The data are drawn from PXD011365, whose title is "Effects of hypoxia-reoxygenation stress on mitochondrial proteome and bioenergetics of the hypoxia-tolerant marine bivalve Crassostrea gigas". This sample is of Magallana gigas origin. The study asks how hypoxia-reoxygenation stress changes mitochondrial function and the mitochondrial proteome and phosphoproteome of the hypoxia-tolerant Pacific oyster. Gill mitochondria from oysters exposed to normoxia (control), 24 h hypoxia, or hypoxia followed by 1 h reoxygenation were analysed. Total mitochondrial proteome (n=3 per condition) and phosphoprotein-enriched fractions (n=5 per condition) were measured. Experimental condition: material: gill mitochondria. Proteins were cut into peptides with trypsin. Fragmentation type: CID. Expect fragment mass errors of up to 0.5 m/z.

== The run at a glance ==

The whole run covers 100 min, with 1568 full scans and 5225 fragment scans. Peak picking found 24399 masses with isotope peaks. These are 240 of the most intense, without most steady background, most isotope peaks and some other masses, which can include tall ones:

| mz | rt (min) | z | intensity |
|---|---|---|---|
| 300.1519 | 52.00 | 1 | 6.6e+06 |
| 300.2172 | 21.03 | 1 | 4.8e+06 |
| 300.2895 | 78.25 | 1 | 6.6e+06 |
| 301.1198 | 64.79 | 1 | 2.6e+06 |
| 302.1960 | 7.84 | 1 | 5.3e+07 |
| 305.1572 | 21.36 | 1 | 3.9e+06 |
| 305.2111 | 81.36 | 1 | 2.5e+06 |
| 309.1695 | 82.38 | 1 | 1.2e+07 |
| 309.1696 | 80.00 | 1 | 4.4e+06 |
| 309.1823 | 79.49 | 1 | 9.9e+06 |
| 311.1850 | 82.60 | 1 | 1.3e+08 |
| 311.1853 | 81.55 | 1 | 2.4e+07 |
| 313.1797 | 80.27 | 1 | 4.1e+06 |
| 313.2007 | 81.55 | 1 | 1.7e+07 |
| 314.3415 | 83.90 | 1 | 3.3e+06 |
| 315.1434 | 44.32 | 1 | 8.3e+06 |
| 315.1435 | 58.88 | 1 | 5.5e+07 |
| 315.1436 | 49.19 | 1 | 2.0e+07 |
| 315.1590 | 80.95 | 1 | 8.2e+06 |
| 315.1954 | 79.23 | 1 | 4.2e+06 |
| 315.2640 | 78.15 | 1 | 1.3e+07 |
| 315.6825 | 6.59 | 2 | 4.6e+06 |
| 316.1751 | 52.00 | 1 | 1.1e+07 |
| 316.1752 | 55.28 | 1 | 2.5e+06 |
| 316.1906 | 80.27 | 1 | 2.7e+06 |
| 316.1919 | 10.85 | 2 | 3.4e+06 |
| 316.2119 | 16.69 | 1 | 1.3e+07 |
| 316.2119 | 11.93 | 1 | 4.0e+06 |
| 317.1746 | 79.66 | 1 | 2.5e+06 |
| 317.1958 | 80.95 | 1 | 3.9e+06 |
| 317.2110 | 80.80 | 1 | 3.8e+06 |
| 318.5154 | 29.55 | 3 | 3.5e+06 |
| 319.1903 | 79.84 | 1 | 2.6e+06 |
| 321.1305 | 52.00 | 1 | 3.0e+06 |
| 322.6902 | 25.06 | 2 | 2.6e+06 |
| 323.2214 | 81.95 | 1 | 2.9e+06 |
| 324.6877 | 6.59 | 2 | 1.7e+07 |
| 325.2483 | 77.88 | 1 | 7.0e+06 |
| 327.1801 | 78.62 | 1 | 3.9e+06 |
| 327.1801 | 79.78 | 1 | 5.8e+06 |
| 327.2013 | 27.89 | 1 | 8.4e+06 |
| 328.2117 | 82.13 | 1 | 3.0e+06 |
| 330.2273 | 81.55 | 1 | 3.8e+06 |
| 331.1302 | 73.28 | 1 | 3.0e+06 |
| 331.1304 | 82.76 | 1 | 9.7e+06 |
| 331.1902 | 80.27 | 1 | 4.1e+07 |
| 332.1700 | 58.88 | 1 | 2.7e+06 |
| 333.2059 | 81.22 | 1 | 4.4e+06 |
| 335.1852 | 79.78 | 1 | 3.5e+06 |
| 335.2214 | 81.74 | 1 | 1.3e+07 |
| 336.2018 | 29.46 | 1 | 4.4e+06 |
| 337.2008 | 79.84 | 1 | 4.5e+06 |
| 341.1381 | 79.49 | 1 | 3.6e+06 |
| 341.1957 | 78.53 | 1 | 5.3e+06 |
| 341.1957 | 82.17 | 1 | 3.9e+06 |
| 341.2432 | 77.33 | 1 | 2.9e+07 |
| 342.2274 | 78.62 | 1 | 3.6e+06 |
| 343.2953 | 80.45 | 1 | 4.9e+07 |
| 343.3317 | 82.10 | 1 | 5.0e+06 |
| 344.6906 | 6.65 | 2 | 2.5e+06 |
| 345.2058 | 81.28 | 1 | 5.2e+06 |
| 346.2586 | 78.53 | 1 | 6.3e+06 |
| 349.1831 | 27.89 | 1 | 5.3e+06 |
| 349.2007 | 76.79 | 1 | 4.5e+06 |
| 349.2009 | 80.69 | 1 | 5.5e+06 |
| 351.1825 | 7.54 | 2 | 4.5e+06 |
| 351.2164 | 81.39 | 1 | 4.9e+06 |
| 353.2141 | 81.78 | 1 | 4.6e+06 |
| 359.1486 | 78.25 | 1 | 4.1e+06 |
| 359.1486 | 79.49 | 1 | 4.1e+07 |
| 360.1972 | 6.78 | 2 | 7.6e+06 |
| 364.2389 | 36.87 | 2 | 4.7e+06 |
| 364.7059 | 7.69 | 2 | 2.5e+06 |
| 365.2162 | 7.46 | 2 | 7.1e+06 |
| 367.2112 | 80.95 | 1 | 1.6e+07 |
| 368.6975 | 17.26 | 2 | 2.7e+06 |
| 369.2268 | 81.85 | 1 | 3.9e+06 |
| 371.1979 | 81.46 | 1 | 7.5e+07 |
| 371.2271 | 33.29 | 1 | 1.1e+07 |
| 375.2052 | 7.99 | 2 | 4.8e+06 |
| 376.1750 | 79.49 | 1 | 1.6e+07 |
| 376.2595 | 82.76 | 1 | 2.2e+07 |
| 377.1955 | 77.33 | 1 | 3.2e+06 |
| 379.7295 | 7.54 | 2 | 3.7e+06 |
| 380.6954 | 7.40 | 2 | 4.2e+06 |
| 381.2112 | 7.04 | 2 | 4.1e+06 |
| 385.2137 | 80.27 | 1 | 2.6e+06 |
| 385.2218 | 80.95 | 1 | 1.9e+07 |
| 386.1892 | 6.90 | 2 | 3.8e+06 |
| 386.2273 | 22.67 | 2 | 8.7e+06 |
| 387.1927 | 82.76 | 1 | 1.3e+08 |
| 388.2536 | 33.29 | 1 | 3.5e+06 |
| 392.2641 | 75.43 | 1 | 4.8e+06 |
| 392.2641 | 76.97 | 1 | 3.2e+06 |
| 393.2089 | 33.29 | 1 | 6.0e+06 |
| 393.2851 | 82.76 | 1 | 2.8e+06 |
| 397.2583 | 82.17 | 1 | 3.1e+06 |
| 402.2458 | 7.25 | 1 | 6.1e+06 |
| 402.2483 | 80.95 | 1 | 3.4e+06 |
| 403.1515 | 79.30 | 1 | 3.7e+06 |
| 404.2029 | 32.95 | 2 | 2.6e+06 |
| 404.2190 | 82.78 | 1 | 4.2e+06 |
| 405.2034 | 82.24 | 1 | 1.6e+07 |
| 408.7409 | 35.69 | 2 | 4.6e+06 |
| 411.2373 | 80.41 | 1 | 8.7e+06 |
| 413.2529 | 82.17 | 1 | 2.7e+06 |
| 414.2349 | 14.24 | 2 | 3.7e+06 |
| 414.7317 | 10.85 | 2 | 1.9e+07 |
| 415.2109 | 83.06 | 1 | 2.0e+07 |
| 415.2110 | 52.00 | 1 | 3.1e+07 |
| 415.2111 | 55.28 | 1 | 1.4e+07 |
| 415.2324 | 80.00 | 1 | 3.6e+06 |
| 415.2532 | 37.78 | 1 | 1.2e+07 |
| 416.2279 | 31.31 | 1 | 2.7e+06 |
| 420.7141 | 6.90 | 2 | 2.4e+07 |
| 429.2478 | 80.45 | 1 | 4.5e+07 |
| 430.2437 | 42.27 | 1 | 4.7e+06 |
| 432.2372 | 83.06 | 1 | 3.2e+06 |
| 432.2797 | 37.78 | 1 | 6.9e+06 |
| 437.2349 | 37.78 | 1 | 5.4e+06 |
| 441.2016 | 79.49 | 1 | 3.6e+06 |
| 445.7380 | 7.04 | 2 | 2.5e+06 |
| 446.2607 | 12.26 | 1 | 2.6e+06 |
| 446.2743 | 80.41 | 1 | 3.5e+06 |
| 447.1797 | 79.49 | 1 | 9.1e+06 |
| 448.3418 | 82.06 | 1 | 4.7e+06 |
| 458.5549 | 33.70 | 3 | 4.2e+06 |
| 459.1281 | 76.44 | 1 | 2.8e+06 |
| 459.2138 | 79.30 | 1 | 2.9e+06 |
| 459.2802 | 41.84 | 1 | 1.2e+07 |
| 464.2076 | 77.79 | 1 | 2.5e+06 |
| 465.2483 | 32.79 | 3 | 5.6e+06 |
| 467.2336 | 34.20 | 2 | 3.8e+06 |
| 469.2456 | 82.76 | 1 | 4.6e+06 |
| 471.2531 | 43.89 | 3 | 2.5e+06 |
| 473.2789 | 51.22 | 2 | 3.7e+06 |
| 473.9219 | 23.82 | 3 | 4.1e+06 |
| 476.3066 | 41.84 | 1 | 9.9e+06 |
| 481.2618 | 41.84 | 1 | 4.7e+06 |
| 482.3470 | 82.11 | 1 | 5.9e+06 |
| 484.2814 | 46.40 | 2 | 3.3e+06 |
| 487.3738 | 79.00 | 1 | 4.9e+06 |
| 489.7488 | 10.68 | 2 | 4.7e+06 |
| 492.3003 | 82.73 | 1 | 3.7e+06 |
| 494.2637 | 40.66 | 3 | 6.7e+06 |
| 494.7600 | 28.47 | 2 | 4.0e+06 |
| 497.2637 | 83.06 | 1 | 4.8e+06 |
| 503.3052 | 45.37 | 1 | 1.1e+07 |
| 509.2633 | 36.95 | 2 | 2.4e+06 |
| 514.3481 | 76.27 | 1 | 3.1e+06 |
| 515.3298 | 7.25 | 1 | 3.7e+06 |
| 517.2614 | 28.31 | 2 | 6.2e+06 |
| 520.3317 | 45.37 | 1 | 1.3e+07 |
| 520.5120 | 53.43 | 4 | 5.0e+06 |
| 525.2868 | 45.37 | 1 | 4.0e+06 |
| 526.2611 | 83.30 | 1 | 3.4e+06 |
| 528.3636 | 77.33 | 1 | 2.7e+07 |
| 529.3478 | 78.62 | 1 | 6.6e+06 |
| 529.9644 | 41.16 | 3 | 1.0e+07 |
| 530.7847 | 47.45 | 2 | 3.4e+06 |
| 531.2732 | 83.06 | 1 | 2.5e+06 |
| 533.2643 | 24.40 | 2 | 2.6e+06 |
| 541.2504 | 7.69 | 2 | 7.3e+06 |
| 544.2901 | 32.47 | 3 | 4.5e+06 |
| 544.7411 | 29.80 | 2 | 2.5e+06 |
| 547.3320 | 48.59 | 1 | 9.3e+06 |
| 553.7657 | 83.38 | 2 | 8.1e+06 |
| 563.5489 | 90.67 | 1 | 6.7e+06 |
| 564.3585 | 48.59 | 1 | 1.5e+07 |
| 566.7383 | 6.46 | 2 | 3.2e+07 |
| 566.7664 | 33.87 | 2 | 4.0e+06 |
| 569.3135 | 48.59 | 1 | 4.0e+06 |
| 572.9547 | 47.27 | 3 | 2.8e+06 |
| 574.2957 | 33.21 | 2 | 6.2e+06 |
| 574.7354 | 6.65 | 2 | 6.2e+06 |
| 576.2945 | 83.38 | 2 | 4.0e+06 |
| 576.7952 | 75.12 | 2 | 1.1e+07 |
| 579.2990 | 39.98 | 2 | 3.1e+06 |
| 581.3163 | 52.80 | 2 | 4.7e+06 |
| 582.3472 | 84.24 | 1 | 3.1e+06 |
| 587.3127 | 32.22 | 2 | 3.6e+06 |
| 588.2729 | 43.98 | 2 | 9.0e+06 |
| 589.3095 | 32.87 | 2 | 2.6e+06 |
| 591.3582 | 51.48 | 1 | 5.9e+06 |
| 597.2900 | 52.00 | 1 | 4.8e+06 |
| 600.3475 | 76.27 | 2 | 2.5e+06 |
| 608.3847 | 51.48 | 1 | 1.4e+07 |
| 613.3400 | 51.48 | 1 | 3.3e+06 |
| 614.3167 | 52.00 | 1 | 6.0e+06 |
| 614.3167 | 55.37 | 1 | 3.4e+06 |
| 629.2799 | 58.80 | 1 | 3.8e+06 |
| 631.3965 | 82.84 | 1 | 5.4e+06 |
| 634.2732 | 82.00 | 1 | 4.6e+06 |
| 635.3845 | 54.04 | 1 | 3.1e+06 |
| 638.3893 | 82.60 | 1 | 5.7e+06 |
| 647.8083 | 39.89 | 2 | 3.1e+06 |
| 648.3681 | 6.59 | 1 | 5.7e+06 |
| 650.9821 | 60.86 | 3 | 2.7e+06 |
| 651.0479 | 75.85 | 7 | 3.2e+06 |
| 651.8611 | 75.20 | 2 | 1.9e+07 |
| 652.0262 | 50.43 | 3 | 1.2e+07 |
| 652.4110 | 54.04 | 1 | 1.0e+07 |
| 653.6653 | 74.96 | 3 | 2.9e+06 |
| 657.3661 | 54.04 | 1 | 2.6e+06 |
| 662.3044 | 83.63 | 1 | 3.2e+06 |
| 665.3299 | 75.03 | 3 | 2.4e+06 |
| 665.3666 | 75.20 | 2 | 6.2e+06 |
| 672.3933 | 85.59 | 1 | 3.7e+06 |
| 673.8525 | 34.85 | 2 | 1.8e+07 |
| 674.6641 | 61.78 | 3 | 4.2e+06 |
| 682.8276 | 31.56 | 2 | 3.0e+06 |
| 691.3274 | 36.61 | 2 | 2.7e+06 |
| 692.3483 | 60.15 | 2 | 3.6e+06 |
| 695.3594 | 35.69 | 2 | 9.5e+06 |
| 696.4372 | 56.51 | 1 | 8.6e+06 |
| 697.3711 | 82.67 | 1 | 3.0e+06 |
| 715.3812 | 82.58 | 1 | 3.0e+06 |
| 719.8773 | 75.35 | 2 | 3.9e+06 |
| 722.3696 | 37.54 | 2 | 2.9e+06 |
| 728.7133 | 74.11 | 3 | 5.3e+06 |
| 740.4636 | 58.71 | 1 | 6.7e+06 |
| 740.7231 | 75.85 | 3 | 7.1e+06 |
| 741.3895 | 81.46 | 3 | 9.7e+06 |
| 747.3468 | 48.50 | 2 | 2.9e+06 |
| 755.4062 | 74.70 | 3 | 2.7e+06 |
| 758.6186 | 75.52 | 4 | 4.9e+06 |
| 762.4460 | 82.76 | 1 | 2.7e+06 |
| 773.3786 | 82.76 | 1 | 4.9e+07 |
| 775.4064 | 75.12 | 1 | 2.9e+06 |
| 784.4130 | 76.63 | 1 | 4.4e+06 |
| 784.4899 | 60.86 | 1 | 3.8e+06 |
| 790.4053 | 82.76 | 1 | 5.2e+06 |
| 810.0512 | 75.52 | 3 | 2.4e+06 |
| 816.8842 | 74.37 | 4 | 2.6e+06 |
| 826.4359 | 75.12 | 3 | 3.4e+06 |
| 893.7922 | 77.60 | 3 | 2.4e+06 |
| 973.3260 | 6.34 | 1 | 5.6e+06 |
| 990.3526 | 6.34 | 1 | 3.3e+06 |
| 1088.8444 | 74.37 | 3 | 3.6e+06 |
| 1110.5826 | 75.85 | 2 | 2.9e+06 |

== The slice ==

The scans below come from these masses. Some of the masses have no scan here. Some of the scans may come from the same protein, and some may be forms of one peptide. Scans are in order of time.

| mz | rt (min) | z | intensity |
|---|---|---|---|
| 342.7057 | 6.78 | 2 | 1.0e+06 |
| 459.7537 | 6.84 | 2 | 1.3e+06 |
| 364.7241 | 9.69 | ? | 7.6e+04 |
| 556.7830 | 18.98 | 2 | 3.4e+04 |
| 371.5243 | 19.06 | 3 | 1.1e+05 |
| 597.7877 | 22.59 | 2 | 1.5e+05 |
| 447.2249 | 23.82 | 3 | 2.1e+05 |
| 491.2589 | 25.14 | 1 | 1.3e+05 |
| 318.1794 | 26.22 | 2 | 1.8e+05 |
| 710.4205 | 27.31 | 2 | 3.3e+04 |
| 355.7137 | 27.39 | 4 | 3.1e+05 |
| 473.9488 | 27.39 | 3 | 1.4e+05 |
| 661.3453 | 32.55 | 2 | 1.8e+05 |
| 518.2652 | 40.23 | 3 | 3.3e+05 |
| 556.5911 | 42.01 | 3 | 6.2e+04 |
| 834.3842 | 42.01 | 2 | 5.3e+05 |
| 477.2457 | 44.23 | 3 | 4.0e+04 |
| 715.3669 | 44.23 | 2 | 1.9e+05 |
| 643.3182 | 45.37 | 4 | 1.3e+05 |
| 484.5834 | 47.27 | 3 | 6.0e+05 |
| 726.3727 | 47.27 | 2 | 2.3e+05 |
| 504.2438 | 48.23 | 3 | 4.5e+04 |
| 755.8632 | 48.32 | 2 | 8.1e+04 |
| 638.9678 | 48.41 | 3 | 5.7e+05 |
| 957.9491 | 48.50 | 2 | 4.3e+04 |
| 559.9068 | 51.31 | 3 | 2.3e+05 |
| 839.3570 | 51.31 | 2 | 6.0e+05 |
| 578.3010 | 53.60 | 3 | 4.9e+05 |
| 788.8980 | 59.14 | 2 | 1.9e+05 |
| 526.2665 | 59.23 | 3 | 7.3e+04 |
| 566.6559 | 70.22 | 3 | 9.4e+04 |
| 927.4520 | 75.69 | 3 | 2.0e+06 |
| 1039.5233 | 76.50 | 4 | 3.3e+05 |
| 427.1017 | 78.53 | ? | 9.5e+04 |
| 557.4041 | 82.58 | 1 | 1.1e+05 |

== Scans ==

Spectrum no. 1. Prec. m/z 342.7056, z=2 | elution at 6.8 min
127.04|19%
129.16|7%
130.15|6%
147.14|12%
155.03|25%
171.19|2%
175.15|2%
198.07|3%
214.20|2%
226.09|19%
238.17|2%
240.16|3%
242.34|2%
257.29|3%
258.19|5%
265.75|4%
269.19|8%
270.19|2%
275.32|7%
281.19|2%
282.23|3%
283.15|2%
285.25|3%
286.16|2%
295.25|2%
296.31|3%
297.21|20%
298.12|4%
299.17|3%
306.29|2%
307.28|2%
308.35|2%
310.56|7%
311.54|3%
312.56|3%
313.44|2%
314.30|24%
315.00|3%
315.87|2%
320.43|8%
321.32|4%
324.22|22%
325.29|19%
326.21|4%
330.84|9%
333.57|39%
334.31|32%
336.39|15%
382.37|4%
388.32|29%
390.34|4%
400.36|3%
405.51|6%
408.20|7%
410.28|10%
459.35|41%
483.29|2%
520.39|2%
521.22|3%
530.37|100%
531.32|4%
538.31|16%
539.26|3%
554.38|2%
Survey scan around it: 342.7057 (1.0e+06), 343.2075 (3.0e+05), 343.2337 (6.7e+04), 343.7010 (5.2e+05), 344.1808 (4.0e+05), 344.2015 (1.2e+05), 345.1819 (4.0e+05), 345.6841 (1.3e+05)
Peaks accounted for:
530.37  y5
459.35  y4
333.57  p-H2O^2+
388.32  y3
155.03  b2
314.30  y6^2+
297.21  b4
226.09  b3
127.04  a2
538.31  b6
147.14  y1
410.28  b5
129.16  y1-H2O
275.32  y2
258.19  y2-NH3
531.32  y5 M+1
539.26  b6 M+1
198.07  a3
520.39  b6-H2O
Ranking:
1. GPAAIQK	fairly high, 95%
Protein: Keratin, type I cytoskeletal 9 (KRT9, P35527, Homo sapiens) (or a close relative), a common contaminant

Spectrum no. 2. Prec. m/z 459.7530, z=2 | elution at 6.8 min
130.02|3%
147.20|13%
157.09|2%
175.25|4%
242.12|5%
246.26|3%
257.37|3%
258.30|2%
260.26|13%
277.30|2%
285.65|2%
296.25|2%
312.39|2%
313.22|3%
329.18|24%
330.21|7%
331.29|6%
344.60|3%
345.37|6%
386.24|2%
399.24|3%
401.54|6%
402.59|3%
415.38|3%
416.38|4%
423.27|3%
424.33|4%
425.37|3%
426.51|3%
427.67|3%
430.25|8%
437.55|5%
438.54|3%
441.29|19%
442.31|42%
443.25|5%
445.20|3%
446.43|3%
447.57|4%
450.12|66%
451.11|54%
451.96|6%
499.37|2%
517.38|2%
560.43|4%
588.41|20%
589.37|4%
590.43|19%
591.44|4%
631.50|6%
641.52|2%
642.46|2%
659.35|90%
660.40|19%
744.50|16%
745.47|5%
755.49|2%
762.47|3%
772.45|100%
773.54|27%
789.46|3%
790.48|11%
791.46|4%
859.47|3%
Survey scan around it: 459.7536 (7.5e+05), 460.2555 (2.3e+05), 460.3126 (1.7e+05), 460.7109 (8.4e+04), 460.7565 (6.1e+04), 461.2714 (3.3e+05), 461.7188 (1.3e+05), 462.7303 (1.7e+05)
Peaks accounted for:
772.45  b8
659.35  b7
773.54  b8 M+1
329.18  b3
588.41  b6
660.40  b7 M+1
590.43  y6
744.50  y8-H2O or a8
147.20  y1
260.26  y2
430.25  b4
331.29  y3
589.37  b6 M+1
591.44  y6 M+1
762.47  y8
755.49  b8-NH3
517.38  b5
499.37  b5-H2O
Ranking:
1. RGDTSAALK	high, 99%
Protein: Dolichyl-diphosphooligosaccharide--protein glycosyltransferase subunit DAD1 (A0A8W8K2R5, Magallana gigas)

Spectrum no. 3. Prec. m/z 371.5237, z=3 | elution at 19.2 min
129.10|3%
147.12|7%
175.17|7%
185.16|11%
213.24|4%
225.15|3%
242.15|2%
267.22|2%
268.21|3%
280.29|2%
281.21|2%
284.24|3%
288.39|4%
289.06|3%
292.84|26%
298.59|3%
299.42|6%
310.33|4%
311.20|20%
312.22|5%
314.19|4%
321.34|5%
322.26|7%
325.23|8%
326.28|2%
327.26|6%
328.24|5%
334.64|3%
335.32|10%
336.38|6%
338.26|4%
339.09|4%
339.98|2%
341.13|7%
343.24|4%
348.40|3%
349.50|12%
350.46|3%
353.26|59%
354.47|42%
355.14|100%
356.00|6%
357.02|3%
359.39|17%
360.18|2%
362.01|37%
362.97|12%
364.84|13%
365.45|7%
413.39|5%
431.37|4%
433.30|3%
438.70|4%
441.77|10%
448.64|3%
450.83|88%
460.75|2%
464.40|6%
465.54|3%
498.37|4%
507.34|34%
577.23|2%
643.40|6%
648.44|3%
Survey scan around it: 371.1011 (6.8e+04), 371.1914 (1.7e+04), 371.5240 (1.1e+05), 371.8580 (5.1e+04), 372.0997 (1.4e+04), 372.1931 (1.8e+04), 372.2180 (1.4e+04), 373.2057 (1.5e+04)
Peaks accounted for:
450.83  y8^2+
507.34  y9^2+
349.50  y3
185.16  a2
441.77  y8-H2O^2+
464.40  y4
213.24  b2
350.46  y3 M+1
648.44  y6
Ranking:
1. VIDHALDSDK	high, 99%
Protein: Spectrin beta chain (CGI_10013845, K1QFR9, Magallana gigas)

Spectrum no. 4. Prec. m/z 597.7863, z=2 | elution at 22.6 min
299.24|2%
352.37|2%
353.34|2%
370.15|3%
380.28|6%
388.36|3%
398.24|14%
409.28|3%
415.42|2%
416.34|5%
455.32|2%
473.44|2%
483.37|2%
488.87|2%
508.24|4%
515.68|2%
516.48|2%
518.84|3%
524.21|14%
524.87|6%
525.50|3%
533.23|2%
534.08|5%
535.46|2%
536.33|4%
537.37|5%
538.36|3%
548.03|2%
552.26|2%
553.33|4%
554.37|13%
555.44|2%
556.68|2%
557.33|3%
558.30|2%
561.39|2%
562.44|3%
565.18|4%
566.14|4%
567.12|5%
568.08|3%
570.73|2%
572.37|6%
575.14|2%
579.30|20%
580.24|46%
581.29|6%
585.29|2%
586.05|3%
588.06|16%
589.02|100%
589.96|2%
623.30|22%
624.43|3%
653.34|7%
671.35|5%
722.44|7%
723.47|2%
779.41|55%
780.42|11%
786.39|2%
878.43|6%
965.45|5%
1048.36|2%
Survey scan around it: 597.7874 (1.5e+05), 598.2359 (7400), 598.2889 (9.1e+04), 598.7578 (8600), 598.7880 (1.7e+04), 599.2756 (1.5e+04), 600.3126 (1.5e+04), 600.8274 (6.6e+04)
Peaks accounted for:
589.02  p-H2O^2+
779.41  y7
623.30  y5
524.21  y4
398.24  b5-H2O
554.37  b7-H2O
780.42  y7 M+1
722.44  y6
653.34  b8-H2O
878.43  y8
572.37  b7
416.34  b5
965.45  y9
671.35  b8
624.43  y5 M+1
562.44  y11^2+
409.28  y3
455.32  b6-H2O
723.47  y6 M+1
786.39  b9
555.44  b7-H2O M+1
Ranking:
1. AGTSVGVVDM(ox)DK	high, 99%
Protein: Citrate synthase (A0A8W8MUL8, Magallana gigas)

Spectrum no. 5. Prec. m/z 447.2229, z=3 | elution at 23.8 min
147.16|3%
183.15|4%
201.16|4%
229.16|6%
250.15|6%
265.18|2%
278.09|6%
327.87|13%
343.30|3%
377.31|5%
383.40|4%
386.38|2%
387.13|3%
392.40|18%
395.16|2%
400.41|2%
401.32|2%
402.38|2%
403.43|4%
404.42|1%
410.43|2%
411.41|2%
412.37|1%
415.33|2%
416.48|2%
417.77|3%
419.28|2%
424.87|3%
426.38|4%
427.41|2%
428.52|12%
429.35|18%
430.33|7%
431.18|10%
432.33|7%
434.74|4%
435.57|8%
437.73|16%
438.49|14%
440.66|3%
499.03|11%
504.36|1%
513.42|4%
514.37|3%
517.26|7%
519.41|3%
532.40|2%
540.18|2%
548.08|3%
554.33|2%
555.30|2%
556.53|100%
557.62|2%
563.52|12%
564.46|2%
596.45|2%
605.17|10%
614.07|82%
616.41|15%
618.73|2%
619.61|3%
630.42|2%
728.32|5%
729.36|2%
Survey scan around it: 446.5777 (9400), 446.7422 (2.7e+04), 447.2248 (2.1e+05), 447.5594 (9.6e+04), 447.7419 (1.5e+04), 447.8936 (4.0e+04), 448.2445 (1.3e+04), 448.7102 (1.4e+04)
Peaks accounted for:
556.53  y9^2+
614.07  y10^2+
392.40  y6^2+ or b7^2+
327.87  y5^2+
428.52  y3
499.03  y8^2+
229.16  b2
201.16  a2
Ranking:
1. IDDNVEPERPR	medium, 80%
Protein: Collagen alpha-3(VI) chain (A0A8W8KTL2, Magallana gigas), if the peptide is right

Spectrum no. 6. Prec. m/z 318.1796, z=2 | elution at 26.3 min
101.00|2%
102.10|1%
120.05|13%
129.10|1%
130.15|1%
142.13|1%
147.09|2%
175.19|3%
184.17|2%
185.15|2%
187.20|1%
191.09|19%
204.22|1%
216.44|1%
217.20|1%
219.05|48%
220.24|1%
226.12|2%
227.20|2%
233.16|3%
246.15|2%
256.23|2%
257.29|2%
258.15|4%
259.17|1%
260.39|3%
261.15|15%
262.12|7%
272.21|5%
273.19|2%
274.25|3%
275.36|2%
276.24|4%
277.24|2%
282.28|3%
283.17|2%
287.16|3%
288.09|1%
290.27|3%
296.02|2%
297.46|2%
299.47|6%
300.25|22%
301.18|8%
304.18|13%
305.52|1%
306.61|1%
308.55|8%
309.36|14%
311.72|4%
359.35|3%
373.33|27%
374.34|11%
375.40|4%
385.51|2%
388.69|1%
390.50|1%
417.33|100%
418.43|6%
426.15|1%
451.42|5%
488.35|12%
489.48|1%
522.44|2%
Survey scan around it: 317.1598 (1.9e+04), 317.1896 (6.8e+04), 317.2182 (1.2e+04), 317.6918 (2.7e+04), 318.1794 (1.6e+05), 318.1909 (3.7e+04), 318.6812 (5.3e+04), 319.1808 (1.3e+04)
Peaks accounted for: no ion series assigned
Ranking: unassigned

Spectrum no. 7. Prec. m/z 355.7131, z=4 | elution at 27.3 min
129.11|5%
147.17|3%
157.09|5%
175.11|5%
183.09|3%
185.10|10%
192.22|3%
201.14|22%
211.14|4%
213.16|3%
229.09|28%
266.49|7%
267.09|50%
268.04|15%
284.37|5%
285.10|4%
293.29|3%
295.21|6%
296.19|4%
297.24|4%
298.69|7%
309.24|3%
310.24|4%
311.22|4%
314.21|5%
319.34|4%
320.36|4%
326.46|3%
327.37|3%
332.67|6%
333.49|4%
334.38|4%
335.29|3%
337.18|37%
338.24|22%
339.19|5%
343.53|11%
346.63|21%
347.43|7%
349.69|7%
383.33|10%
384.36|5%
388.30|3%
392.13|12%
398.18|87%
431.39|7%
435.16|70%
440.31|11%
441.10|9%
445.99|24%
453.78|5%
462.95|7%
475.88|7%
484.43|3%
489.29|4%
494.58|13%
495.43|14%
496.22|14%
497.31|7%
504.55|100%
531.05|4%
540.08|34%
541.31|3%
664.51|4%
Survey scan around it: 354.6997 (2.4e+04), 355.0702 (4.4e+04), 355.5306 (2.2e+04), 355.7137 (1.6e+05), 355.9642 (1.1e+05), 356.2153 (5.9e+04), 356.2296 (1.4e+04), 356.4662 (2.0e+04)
Peaks accounted for:
504.55  y10^2+
398.18  y12^3+
267.09  y2-NH3
540.08  y11^2+
229.09  b2
201.14  a2
495.43  y10-H2O^2+
440.31  y8^2+
383.33  y3
314.21  a3
664.51  y6
147.17  y1
Ranking:
1. VELAGASKPAIVHK	high, 99%
Protein: 10-formyltetrahydrofolate dehydrogenase (A0A8W8LWV5, Magallana gigas)

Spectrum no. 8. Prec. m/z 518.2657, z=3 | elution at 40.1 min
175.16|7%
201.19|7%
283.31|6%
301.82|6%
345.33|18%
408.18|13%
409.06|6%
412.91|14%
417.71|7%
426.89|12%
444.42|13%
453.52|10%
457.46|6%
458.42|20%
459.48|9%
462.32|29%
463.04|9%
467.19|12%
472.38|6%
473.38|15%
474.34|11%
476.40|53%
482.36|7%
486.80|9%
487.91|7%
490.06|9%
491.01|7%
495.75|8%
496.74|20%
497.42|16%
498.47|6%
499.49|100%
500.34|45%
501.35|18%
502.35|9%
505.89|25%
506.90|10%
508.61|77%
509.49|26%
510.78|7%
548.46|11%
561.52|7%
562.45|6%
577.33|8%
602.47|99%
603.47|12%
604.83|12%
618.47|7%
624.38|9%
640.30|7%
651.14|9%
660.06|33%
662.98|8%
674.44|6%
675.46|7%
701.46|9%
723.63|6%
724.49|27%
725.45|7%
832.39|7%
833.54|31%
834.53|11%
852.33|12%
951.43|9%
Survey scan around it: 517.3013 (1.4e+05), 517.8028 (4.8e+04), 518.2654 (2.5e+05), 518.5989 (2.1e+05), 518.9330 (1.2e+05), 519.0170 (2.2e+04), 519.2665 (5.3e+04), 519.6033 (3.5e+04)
Peaks accounted for:
602.47  y6
476.40  b9^2+
660.06  y13^2+
458.42  y4
345.33  y3
497.42  y5-H2O
408.18  y8^2+
852.33  b8
604.83  b12^2+
426.89  b8^2+
603.47  y6 M+1
548.46  b11^2+
701.46  y7
651.14  y13-H2O^2+
624.38  b6
951.43  b9
459.48  y4 M+1
175.16  y1
510.78  b10-H2O^2+
640.30  b13^2+
301.82  y6^2+
Ranking:
1. SM(ox)M(ox)GGKDLVSGLAVR	high, 99%
Protein: Mitochondrial-processing peptidase subunit beta (A0A8W8LKQ2, Magallana gigas)

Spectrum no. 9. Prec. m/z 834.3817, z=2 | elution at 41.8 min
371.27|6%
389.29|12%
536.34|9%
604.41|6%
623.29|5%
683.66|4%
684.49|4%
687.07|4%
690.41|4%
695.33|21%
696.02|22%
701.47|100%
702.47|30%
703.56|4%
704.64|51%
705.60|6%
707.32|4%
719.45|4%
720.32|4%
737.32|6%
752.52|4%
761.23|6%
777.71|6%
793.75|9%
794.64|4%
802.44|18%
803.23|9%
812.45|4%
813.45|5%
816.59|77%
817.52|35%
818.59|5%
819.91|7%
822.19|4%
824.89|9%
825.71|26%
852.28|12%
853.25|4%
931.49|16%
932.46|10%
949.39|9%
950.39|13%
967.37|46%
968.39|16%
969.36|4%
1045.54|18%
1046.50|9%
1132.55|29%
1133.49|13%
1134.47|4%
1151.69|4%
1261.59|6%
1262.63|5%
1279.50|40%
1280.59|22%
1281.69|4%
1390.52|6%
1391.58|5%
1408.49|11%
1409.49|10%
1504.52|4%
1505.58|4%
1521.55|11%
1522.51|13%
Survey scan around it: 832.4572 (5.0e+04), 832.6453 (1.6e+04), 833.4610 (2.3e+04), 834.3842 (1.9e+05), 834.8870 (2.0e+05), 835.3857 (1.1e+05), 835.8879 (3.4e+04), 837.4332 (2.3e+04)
Peaks accounted for:
701.47  y6
816.59  y7
704.64  y12^2+
967.37  b8
1279.50  y11
817.52  y7 M+1
702.47  y6 M+1
1132.55  y10
825.71  p-H2O^2+
1280.59  y11 M+1
695.33  y12-H2O^2+
1045.54  y9
968.39  b8 M+1
931.49  y8
950.39  b8-NH3
389.29  y3 or b3
852.28  b7
1408.49  b12
1521.55  b13
932.46  y8 M+1
1409.49  b12 M+1
949.39  b8-H2O
536.34  b4
737.32  b6
604.41  y5
623.29  b5
684.49  y6-NH3
719.45  b6-H2O
1505.58  b13-NH3 M+1
1504.52  b13-NH3
853.25  b7 M+1
1151.69  b10
Ranking:
1. FLQM(ox)SNDDPSQELK	high, 99%
Protein: 2-oxoglutarate dehydrogenase, mitochondrial (A0A8W8HLX2, Magallana gigas)

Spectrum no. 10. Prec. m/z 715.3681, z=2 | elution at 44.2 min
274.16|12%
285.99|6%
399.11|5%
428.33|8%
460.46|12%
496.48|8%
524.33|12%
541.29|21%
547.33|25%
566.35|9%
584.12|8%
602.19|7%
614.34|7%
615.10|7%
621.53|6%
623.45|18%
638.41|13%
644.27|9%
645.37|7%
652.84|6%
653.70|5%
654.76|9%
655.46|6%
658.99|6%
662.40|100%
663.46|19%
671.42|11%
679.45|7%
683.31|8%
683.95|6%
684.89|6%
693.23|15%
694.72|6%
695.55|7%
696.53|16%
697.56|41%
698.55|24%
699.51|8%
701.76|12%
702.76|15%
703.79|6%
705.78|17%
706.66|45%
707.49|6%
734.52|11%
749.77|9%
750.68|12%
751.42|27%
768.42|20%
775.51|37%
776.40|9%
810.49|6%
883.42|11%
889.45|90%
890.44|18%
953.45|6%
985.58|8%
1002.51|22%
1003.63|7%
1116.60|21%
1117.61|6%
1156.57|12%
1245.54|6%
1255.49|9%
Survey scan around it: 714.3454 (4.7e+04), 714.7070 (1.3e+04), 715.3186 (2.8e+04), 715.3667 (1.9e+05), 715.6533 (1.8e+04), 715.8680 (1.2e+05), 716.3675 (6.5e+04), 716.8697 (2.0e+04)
Peaks accounted for:
662.40  y6
889.45  y8
706.66  p-H2O^2+
775.51  y7
751.42  b7-NH3
547.33  y5
1002.51  y9
1116.60  y10
541.29  b5
768.42  b7
663.46  y6 M+1
623.45  y11^2+
890.44  y8 M+1
638.41  b6-NH3
524.33  b5-NH3
274.16  y2
1156.57  b11
883.42  b8
644.27  y6-H2O
776.40  y7 M+1
1255.49  b12
985.58  y9-NH3
428.33  b4
1003.63  y9 M+1
614.34  y11-H2O^2+
953.45  b9-NH3
1245.54  y11
1117.61  y10 M+1
658.99  y12^2+
655.46  b6
Ranking:
1. LAENLNIDSGEVR	high, 99%
Protein: Collagen alpha-3(VI) chain (A0A8W8KTL2, Magallana gigas)

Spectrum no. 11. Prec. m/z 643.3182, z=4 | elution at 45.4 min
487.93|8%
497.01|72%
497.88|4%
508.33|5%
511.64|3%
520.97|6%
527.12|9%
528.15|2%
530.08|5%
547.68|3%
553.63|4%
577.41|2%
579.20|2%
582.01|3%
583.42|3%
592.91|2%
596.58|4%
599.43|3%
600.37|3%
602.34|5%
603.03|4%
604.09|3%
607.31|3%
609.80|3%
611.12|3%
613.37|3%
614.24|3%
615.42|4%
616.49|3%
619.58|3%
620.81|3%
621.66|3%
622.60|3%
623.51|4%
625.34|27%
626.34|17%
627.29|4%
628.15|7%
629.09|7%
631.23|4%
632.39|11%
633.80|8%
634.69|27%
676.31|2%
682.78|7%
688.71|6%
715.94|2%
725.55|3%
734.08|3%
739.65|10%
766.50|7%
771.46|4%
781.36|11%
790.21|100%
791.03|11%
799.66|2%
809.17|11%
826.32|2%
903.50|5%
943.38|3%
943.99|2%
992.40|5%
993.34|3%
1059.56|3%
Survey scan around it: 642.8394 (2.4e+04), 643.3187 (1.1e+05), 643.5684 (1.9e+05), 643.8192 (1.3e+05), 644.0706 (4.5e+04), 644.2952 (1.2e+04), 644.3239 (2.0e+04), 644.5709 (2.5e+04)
Peaks accounted for:
790.21  b14^2+
497.01  y8^2+
781.36  b14-H2O^2+ or b14-NH3^2+
739.65  b13^2+
527.12  b14^3+
766.50  y6
508.33  y4
992.40  y8
993.34  y8 M+1
577.41  b5
Ranking:
1. FGKEDTSQTKLELTPEEETM(ox)IK	high, 99%
Protein: 10-formyltetrahydrofolate dehydrogenase (A0A8W8LWV5, Magallana gigas)

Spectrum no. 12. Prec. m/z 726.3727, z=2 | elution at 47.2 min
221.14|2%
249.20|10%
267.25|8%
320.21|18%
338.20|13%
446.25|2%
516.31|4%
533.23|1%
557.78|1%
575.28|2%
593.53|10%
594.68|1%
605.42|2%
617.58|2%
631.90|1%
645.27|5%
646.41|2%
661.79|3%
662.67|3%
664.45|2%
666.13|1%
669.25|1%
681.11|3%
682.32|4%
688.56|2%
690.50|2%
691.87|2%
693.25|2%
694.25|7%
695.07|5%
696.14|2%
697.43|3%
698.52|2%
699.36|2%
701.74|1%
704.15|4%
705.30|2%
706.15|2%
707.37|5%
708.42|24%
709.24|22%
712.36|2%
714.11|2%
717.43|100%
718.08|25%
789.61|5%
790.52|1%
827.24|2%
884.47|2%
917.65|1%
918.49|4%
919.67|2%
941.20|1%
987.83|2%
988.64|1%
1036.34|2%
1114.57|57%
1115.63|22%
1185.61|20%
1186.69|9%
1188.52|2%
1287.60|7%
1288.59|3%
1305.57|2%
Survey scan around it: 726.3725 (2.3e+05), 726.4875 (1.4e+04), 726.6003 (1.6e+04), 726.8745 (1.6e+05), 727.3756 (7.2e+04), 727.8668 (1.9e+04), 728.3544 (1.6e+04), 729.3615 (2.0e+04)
Peaks accounted for:
717.43  p-H2O^2+
1114.57  y10
1115.63  y10 M+1
1185.61  y11
320.21  b3-H2O
338.20  b3
593.53  y11^2+
249.20  b2-H2O
1186.69  y11 M+1
267.25  b2
1287.60  b12-H2O
645.27  b6-H2O
789.61  y7
918.49  y8
516.31  b5-H2O
661.79  y12^2+
1288.59  b12-H2O M+1
1305.57  b12
688.56  y6
919.67  y8 M+1
646.41  b6-H2O M+1
790.52  y7 M+1
Ranking:
1. EHAPVETLEEAVK	high, 99%
Protein: Malic enzyme (A0A8W8JA78, Magallana gigas)

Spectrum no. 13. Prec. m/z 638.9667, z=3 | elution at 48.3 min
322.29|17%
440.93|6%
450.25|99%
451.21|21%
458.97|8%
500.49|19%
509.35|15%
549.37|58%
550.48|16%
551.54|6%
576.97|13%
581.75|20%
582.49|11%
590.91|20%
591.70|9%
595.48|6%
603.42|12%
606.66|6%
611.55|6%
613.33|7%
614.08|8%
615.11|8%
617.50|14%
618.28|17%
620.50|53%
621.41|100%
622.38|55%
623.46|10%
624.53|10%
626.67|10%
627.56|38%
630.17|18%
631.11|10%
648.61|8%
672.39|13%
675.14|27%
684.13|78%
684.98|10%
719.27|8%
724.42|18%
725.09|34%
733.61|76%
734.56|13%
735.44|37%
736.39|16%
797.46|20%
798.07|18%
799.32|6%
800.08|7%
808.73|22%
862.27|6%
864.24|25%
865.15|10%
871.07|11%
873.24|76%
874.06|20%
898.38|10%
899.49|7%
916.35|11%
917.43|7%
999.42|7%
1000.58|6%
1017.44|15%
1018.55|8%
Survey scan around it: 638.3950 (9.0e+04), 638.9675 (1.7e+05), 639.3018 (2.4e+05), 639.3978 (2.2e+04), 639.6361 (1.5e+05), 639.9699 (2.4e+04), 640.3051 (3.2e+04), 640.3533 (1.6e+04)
Peaks accounted for:
450.25  y3
684.13  b12^2+
733.61  b13^2+
873.24  y14^2+
549.37  y4
620.50  y5
735.44  y6
808.73  y13^2+
451.21  y3 M+1
797.46  b14^2+
590.91  b10^2+
500.49  y8^2+ or b9-H2O^2+
724.42  b13-H2O^2+
322.29  y2
550.48  y4 M+1
736.39  y6 M+1
509.35  b9^2+
672.39  b6
871.07  b15^2+
898.38  y7
648.61  b11^2+
458.97  b8^2+
613.33  y10-H2O^2+
Ranking:
1. GIEDKEPFTYDAVQM(ox)R	high, 99%
Protein: 10-formyltetrahydrofolate dehydrogenase (A0A8W8LWV5, Magallana gigas)

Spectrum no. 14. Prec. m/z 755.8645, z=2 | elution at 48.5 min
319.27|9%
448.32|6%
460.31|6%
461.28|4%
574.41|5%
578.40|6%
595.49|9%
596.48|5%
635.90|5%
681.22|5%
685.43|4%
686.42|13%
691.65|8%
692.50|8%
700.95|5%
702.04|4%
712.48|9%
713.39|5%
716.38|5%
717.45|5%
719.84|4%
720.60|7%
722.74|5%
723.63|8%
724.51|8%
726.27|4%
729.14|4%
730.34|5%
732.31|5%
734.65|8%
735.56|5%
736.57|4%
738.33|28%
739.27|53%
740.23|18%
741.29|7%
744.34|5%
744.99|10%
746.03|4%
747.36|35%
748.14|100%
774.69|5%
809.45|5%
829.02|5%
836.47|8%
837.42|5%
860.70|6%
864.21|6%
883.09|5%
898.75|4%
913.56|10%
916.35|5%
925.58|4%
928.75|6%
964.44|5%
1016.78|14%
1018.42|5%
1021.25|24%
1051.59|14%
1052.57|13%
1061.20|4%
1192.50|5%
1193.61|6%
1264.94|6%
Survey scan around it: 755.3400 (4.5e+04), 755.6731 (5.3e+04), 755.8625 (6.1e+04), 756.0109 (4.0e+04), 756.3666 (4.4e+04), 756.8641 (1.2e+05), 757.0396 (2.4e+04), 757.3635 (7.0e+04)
Peaks accounted for:
1051.59  y9
595.49  y5
319.27  y3
836.47  y7
460.31  b4
578.40  y5-NH3
448.32  y4
837.42  y7 M+1
Ranking:
1. M(ox)VNVSQLQFEN(deam)GK	fairly high, 95%
Protein: 10-formyltetrahydrofolate dehydrogenase (A0A8W8LWV5, Magallana gigas)

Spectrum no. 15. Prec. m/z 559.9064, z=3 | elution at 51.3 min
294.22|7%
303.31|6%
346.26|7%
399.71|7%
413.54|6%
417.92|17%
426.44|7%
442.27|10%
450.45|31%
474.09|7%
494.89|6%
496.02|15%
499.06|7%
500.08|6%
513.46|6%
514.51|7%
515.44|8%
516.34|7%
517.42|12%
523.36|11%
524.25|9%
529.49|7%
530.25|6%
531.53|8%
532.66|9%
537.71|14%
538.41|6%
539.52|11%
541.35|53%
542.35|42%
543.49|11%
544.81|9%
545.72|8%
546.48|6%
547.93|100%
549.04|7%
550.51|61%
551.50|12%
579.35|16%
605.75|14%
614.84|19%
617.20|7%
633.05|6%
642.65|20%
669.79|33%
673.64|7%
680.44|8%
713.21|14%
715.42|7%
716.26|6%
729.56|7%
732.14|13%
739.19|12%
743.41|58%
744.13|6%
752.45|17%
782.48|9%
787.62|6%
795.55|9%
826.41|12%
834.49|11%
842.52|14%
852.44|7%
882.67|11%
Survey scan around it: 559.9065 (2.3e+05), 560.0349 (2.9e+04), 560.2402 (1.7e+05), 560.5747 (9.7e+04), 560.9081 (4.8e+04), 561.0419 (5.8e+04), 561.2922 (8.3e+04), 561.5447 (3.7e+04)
Peaks accounted for:
550.51  b10^2+
743.41  b13-H2O^2+ or y12-H2O^2+
541.35  b10-H2O^2+
450.45  y3
614.84  b11^2+
752.45  y12^2+ or b13^2+
579.35  y4
605.75  b11-H2O^2+
713.21  b6
826.41  b7
442.27  b8^2+
795.55  y6
680.44  y5
294.22  a3
852.44  y7
303.31  y2
Ranking:
1. SSFDEM(ox)IGDTEFQR	high, 99%
Protein: 2-oxoglutarate dehydrogenase, mitochondrial (A0A8W8HLX2, Magallana gigas)

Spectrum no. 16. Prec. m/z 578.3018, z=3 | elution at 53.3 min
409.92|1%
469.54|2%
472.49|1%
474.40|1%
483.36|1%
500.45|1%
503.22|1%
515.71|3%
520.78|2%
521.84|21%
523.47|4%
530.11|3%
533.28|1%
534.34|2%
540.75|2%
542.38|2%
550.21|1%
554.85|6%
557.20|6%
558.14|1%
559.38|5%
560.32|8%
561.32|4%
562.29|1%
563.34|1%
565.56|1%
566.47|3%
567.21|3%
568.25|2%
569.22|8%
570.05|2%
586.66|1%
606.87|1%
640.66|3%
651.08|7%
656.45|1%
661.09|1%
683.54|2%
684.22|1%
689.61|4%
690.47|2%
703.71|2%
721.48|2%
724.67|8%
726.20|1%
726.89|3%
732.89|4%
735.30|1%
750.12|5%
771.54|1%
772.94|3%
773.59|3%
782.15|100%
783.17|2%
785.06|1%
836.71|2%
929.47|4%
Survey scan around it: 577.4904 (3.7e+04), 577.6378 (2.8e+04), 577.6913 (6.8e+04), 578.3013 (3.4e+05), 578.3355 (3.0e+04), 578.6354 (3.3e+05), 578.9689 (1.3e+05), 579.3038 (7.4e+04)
Peaks accounted for:
782.15  y14^2+
521.84  y14^3+
724.67  y13^2+
651.08  y12^2+
Ranking:
1. AVDM(ox)ELDATAILGNKR	high, 98%
Protein: Peroxiredoxin-5 (CGI_10027917, K1R7F8, Magallana gigas)

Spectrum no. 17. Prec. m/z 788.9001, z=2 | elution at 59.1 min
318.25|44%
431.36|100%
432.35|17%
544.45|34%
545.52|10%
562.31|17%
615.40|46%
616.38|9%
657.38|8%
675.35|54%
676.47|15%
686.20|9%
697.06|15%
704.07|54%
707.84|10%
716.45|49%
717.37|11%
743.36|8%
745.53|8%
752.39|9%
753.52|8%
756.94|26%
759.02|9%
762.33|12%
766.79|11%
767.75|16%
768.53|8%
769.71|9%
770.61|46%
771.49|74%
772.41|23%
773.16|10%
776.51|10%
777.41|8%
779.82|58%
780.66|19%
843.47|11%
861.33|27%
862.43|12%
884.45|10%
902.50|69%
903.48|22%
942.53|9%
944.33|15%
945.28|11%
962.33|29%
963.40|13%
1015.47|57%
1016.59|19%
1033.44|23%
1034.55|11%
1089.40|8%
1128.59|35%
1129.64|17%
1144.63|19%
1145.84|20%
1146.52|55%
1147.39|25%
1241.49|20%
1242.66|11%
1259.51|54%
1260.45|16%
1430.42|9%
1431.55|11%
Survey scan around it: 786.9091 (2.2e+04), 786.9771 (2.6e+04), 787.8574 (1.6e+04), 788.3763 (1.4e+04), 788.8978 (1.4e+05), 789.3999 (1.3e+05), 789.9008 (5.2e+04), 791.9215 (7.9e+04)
Peaks accounted for:
431.36  y4
902.50  y9
779.82  p-H2O^2+
1015.47  y10 or b10-H2O
1146.52  b11
704.07  y13^2+
1259.51  b12
675.35  b6
716.45  y7
615.40  y6
318.25  y3
1128.59  b11-H2O
544.45  y5
962.33  b9
861.33  b8
1147.39  b11 M+1
1033.44  b10
903.48  y9 M+1
1144.63  y11
432.35  y4 M+1
1129.64  b11-H2O M+1
562.31  b5
1260.45  b12 M+1
944.33  b9-H2O
676.47  b6 M+1
963.40  b9 M+1
862.43  b8 M+1
762.33  a7
945.28  b9-H2O M+1
1034.55  b10 M+1
717.37  y7 M+1
545.52  y5 M+1
884.45  y9-H2O
616.38  y6 M+1
657.38  b6-H2O
Ranking:
1. AVDM(ox)ELDATAILGNK	high, 99%
Protein: Peroxiredoxin-5 (CGI_10027917, K1R7F8, Magallana gigas)

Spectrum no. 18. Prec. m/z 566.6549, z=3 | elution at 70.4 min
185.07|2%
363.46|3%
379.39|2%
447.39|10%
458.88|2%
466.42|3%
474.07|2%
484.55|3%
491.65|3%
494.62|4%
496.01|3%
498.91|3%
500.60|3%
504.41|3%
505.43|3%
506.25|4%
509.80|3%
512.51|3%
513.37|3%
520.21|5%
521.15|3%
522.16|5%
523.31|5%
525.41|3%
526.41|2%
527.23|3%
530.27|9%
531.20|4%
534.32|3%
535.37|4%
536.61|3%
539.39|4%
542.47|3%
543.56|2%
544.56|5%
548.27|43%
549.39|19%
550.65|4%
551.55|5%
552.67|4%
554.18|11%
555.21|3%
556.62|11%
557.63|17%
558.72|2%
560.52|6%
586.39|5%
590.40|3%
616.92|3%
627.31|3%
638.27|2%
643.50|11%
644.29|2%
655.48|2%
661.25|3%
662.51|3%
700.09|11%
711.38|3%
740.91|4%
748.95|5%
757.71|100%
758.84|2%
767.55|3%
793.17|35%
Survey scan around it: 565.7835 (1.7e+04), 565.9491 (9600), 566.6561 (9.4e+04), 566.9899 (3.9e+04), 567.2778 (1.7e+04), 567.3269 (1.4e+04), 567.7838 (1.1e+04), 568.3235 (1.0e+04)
Peaks accounted for:
757.71  y14^2+
793.17  y15^2+
643.50  y12^2+
700.09  y13^2+
447.39  y4
527.23  b5
711.38  b7
185.07  b2
Ranking:
1. IADINALADKLISQGR	high, 99%
Protein: Spectrin beta chain, brain 4 (A0A8W8I7X5, Magallana gigas)

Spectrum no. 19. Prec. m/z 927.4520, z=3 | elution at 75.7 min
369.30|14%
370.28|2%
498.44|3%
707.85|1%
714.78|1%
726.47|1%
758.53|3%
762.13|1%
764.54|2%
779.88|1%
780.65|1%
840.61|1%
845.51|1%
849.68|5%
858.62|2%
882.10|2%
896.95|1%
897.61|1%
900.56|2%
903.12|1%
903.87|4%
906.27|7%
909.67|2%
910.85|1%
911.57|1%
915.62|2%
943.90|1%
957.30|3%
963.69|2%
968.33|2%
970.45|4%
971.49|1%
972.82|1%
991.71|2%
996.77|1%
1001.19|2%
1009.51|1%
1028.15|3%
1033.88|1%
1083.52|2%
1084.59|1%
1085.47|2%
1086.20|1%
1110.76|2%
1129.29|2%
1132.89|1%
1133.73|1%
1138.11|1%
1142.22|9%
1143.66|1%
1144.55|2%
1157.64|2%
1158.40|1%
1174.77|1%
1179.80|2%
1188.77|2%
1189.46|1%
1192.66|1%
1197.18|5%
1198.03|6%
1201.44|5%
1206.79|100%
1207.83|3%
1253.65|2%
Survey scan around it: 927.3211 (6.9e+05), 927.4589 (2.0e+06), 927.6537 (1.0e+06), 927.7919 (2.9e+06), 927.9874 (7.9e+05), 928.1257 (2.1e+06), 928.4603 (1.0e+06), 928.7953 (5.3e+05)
Peaks accounted for:
1206.79  b22^2+
369.30  y3
1142.22  b21^2+
849.68  b16^2+
970.45  y8
1028.15  b19^2+
764.54  b14^2+
963.69  b18^2+
370.28  y3 M+1
971.49  y8 M+1
Ranking:
1. EGDRPIDESTSNILGLIDEDIEPPR	fairly high, 90%
Protein: Collagen alpha-3(VI) chain (A0A8W8KTL2, Magallana gigas)

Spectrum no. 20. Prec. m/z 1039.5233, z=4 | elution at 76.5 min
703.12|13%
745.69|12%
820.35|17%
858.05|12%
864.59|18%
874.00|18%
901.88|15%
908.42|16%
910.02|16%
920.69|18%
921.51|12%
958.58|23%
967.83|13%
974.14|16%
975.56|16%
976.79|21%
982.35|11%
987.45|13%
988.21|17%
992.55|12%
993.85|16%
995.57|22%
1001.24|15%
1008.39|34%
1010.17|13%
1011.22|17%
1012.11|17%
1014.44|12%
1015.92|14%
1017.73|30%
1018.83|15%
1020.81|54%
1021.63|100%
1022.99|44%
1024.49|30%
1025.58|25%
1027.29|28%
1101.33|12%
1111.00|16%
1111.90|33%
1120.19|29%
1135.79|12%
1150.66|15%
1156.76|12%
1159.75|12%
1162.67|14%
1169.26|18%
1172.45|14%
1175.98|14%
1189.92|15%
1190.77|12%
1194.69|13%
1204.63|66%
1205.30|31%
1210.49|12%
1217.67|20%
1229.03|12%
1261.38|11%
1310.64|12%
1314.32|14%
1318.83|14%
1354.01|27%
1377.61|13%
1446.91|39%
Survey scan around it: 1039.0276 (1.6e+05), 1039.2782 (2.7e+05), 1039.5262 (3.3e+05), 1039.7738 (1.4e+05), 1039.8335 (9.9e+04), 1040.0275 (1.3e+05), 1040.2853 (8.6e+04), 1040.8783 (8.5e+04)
Peaks accounted for:
1204.63  y23^2+
1446.91  y28^2+
1354.01  y26^2+
958.58  b18^2+
1101.33  b21^2+
1261.38  y24^2+
Ranking:
1. LRDNVFLFQGAGEANLGIATLLSLAM(ox)QEEGATKEEADSK isolated at M+2	medium, 75%
2. LRDNVFLFQGAGEAN(deam)LGIATLLSLAM(ox)QEEGATKEEADSK isolated at M+1	very low, 5%
A deamidated peptide is hard to tell from a heavier isotope of the unmodified one.
Protein: Malic enzyme (A0A8W8JA78, Magallana gigas)

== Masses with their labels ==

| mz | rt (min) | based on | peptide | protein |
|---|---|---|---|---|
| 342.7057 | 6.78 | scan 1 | GPAAIQK | KRT9 of Homo sapiens (or a close relative), a contaminant |
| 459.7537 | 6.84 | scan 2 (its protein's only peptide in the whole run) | RGDTSAALK | Dolichyl-diphosphooligosaccharide--protein glycosyltransferase subunit DAD1 (A0A8W8K2R5) (rests on one peptide) |
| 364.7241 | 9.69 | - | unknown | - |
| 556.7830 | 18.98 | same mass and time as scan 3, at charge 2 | VIDHALDSDK | Spectrin beta chain (K1QFR9) |
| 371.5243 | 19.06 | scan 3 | VIDHALDSDK | Spectrin beta chain (K1QFR9) |
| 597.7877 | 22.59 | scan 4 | AGTSVGVVDM(ox)DK | Citrate synthase (A0A8W8MUL8) |
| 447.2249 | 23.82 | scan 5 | IDDNVEPERPR (uncertain) | Collagen alpha-3(VI) chain (A0A8W8KTL2), if the peptide is right |
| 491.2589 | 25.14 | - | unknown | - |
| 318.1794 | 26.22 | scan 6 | unknown | - |
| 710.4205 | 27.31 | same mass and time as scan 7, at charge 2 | VELAGASKPAIVHK | 10-formyltetrahydrofolate dehydrogenase (A0A8W8LWV5) |
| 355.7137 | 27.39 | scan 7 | VELAGASKPAIVHK | 10-formyltetrahydrofolate dehydrogenase (A0A8W8LWV5) |
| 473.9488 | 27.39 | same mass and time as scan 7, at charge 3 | VELAGASKPAIVHK | 10-formyltetrahydrofolate dehydrogenase (A0A8W8LWV5) |
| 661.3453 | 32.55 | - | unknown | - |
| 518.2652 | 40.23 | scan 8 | SM(ox)M(ox)GGKDLVSGLAVR | Mitochondrial-processing peptidase subunit beta (A0A8W8LKQ2) |
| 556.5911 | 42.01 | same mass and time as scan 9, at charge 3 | FLQM(ox)SNDDPSQELK | 2-oxoglutarate dehydrogenase, mitochondrial (A0A8W8HLX2) |
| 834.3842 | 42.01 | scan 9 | FLQM(ox)SNDDPSQELK | 2-oxoglutarate dehydrogenase, mitochondrial (A0A8W8HLX2) |
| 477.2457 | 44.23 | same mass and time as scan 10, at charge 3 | LAENLNIDSGEVR | Collagen alpha-3(VI) chain (A0A8W8KTL2) |
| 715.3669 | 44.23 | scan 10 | LAENLNIDSGEVR | Collagen alpha-3(VI) chain (A0A8W8KTL2) |
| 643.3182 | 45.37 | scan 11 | FGKEDTSQTKLELTPEEETM(ox)IK | 10-formyltetrahydrofolate dehydrogenase (A0A8W8LWV5) |
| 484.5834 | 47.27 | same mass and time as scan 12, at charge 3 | EHAPVETLEEAVK | Malic enzyme (A0A8W8JA78) |
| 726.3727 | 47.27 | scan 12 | EHAPVETLEEAVK | Malic enzyme (A0A8W8JA78) |
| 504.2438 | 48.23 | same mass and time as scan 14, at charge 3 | M(ox)VNVSQLQFEN(deam)GK | 10-formyltetrahydrofolate dehydrogenase (A0A8W8LWV5) |
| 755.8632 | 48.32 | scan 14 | M(ox)VNVSQLQFEN(deam)GK | 10-formyltetrahydrofolate dehydrogenase (A0A8W8LWV5) |
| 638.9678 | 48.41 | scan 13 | GIEDKEPFTYDAVQM(ox)R | 10-formyltetrahydrofolate dehydrogenase (A0A8W8LWV5) |
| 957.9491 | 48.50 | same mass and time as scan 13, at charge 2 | GIEDKEPFTYDAVQM(ox)R | 10-formyltetrahydrofolate dehydrogenase (A0A8W8LWV5) |
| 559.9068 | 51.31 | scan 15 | SSFDEM(ox)IGDTEFQR | 2-oxoglutarate dehydrogenase, mitochondrial (A0A8W8HLX2) |
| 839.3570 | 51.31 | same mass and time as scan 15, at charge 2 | SSFDEM(ox)IGDTEFQR | 2-oxoglutarate dehydrogenase, mitochondrial (A0A8W8HLX2) |
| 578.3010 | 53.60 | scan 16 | AVDM(ox)ELDATAILGNKR | Peroxiredoxin-5 (K1R7F8) |
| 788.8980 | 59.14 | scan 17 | AVDM(ox)ELDATAILGNK | Peroxiredoxin-5 (K1R7F8) |
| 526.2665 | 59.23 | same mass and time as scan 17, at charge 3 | AVDM(ox)ELDATAILGNK | Peroxiredoxin-5 (K1R7F8) |
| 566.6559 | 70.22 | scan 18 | IADINALADKLISQGR | Spectrin beta chain, brain 4 (A0A8W8I7X5) |
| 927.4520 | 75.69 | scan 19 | EGDRPIDESTSNILGLIDEDIEPPR | Collagen alpha-3(VI) chain (A0A8W8KTL2) |
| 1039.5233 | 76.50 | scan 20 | LRDNVFLFQGAGEANLGIATLLSLAM(ox)QEEGATKEEADSK isolated at M+2 (uncertain) | Malic enzyme (A0A8W8JA78) |
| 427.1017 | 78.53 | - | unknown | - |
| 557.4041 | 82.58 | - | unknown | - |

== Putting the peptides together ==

- Scans 7, 11, 13 and 14: 4 peptides of 10-formyltetrahydrofolate dehydrogenase (A0A8W8LWV5, Magallana gigas). These scans cover residues 260-273, 285-297, 304-325 and 395-410 of its 904 residues.
- Scans 9 and 15: 2 peptides of 2-oxoglutarate dehydrogenase, mitochondrial (A0A8W8HLX2, Magallana gigas). These scans cover residues 771-784 and 842-855 of its 1287 residues.
- Scans 10 and 19: 2 peptides of Collagen alpha-3(VI) chain (A0A8W8KTL2, Magallana gigas). These scans cover residues 2415-2439 and 6024-6036 of its 7318 residues. Scan 5 may belong here too.
- Scans 12 and 20: 2 peptides of Malic enzyme (A0A8W8JA78, Magallana gigas). These scans cover residues 334-372 and 401-413 of its 608 residues.
- Scans 16 and 17: 2 peptides of Peroxiredoxin-5 (CGI_10027917, K1R7F8, Magallana gigas). These scans cover residues 107-122 of its 157 residues.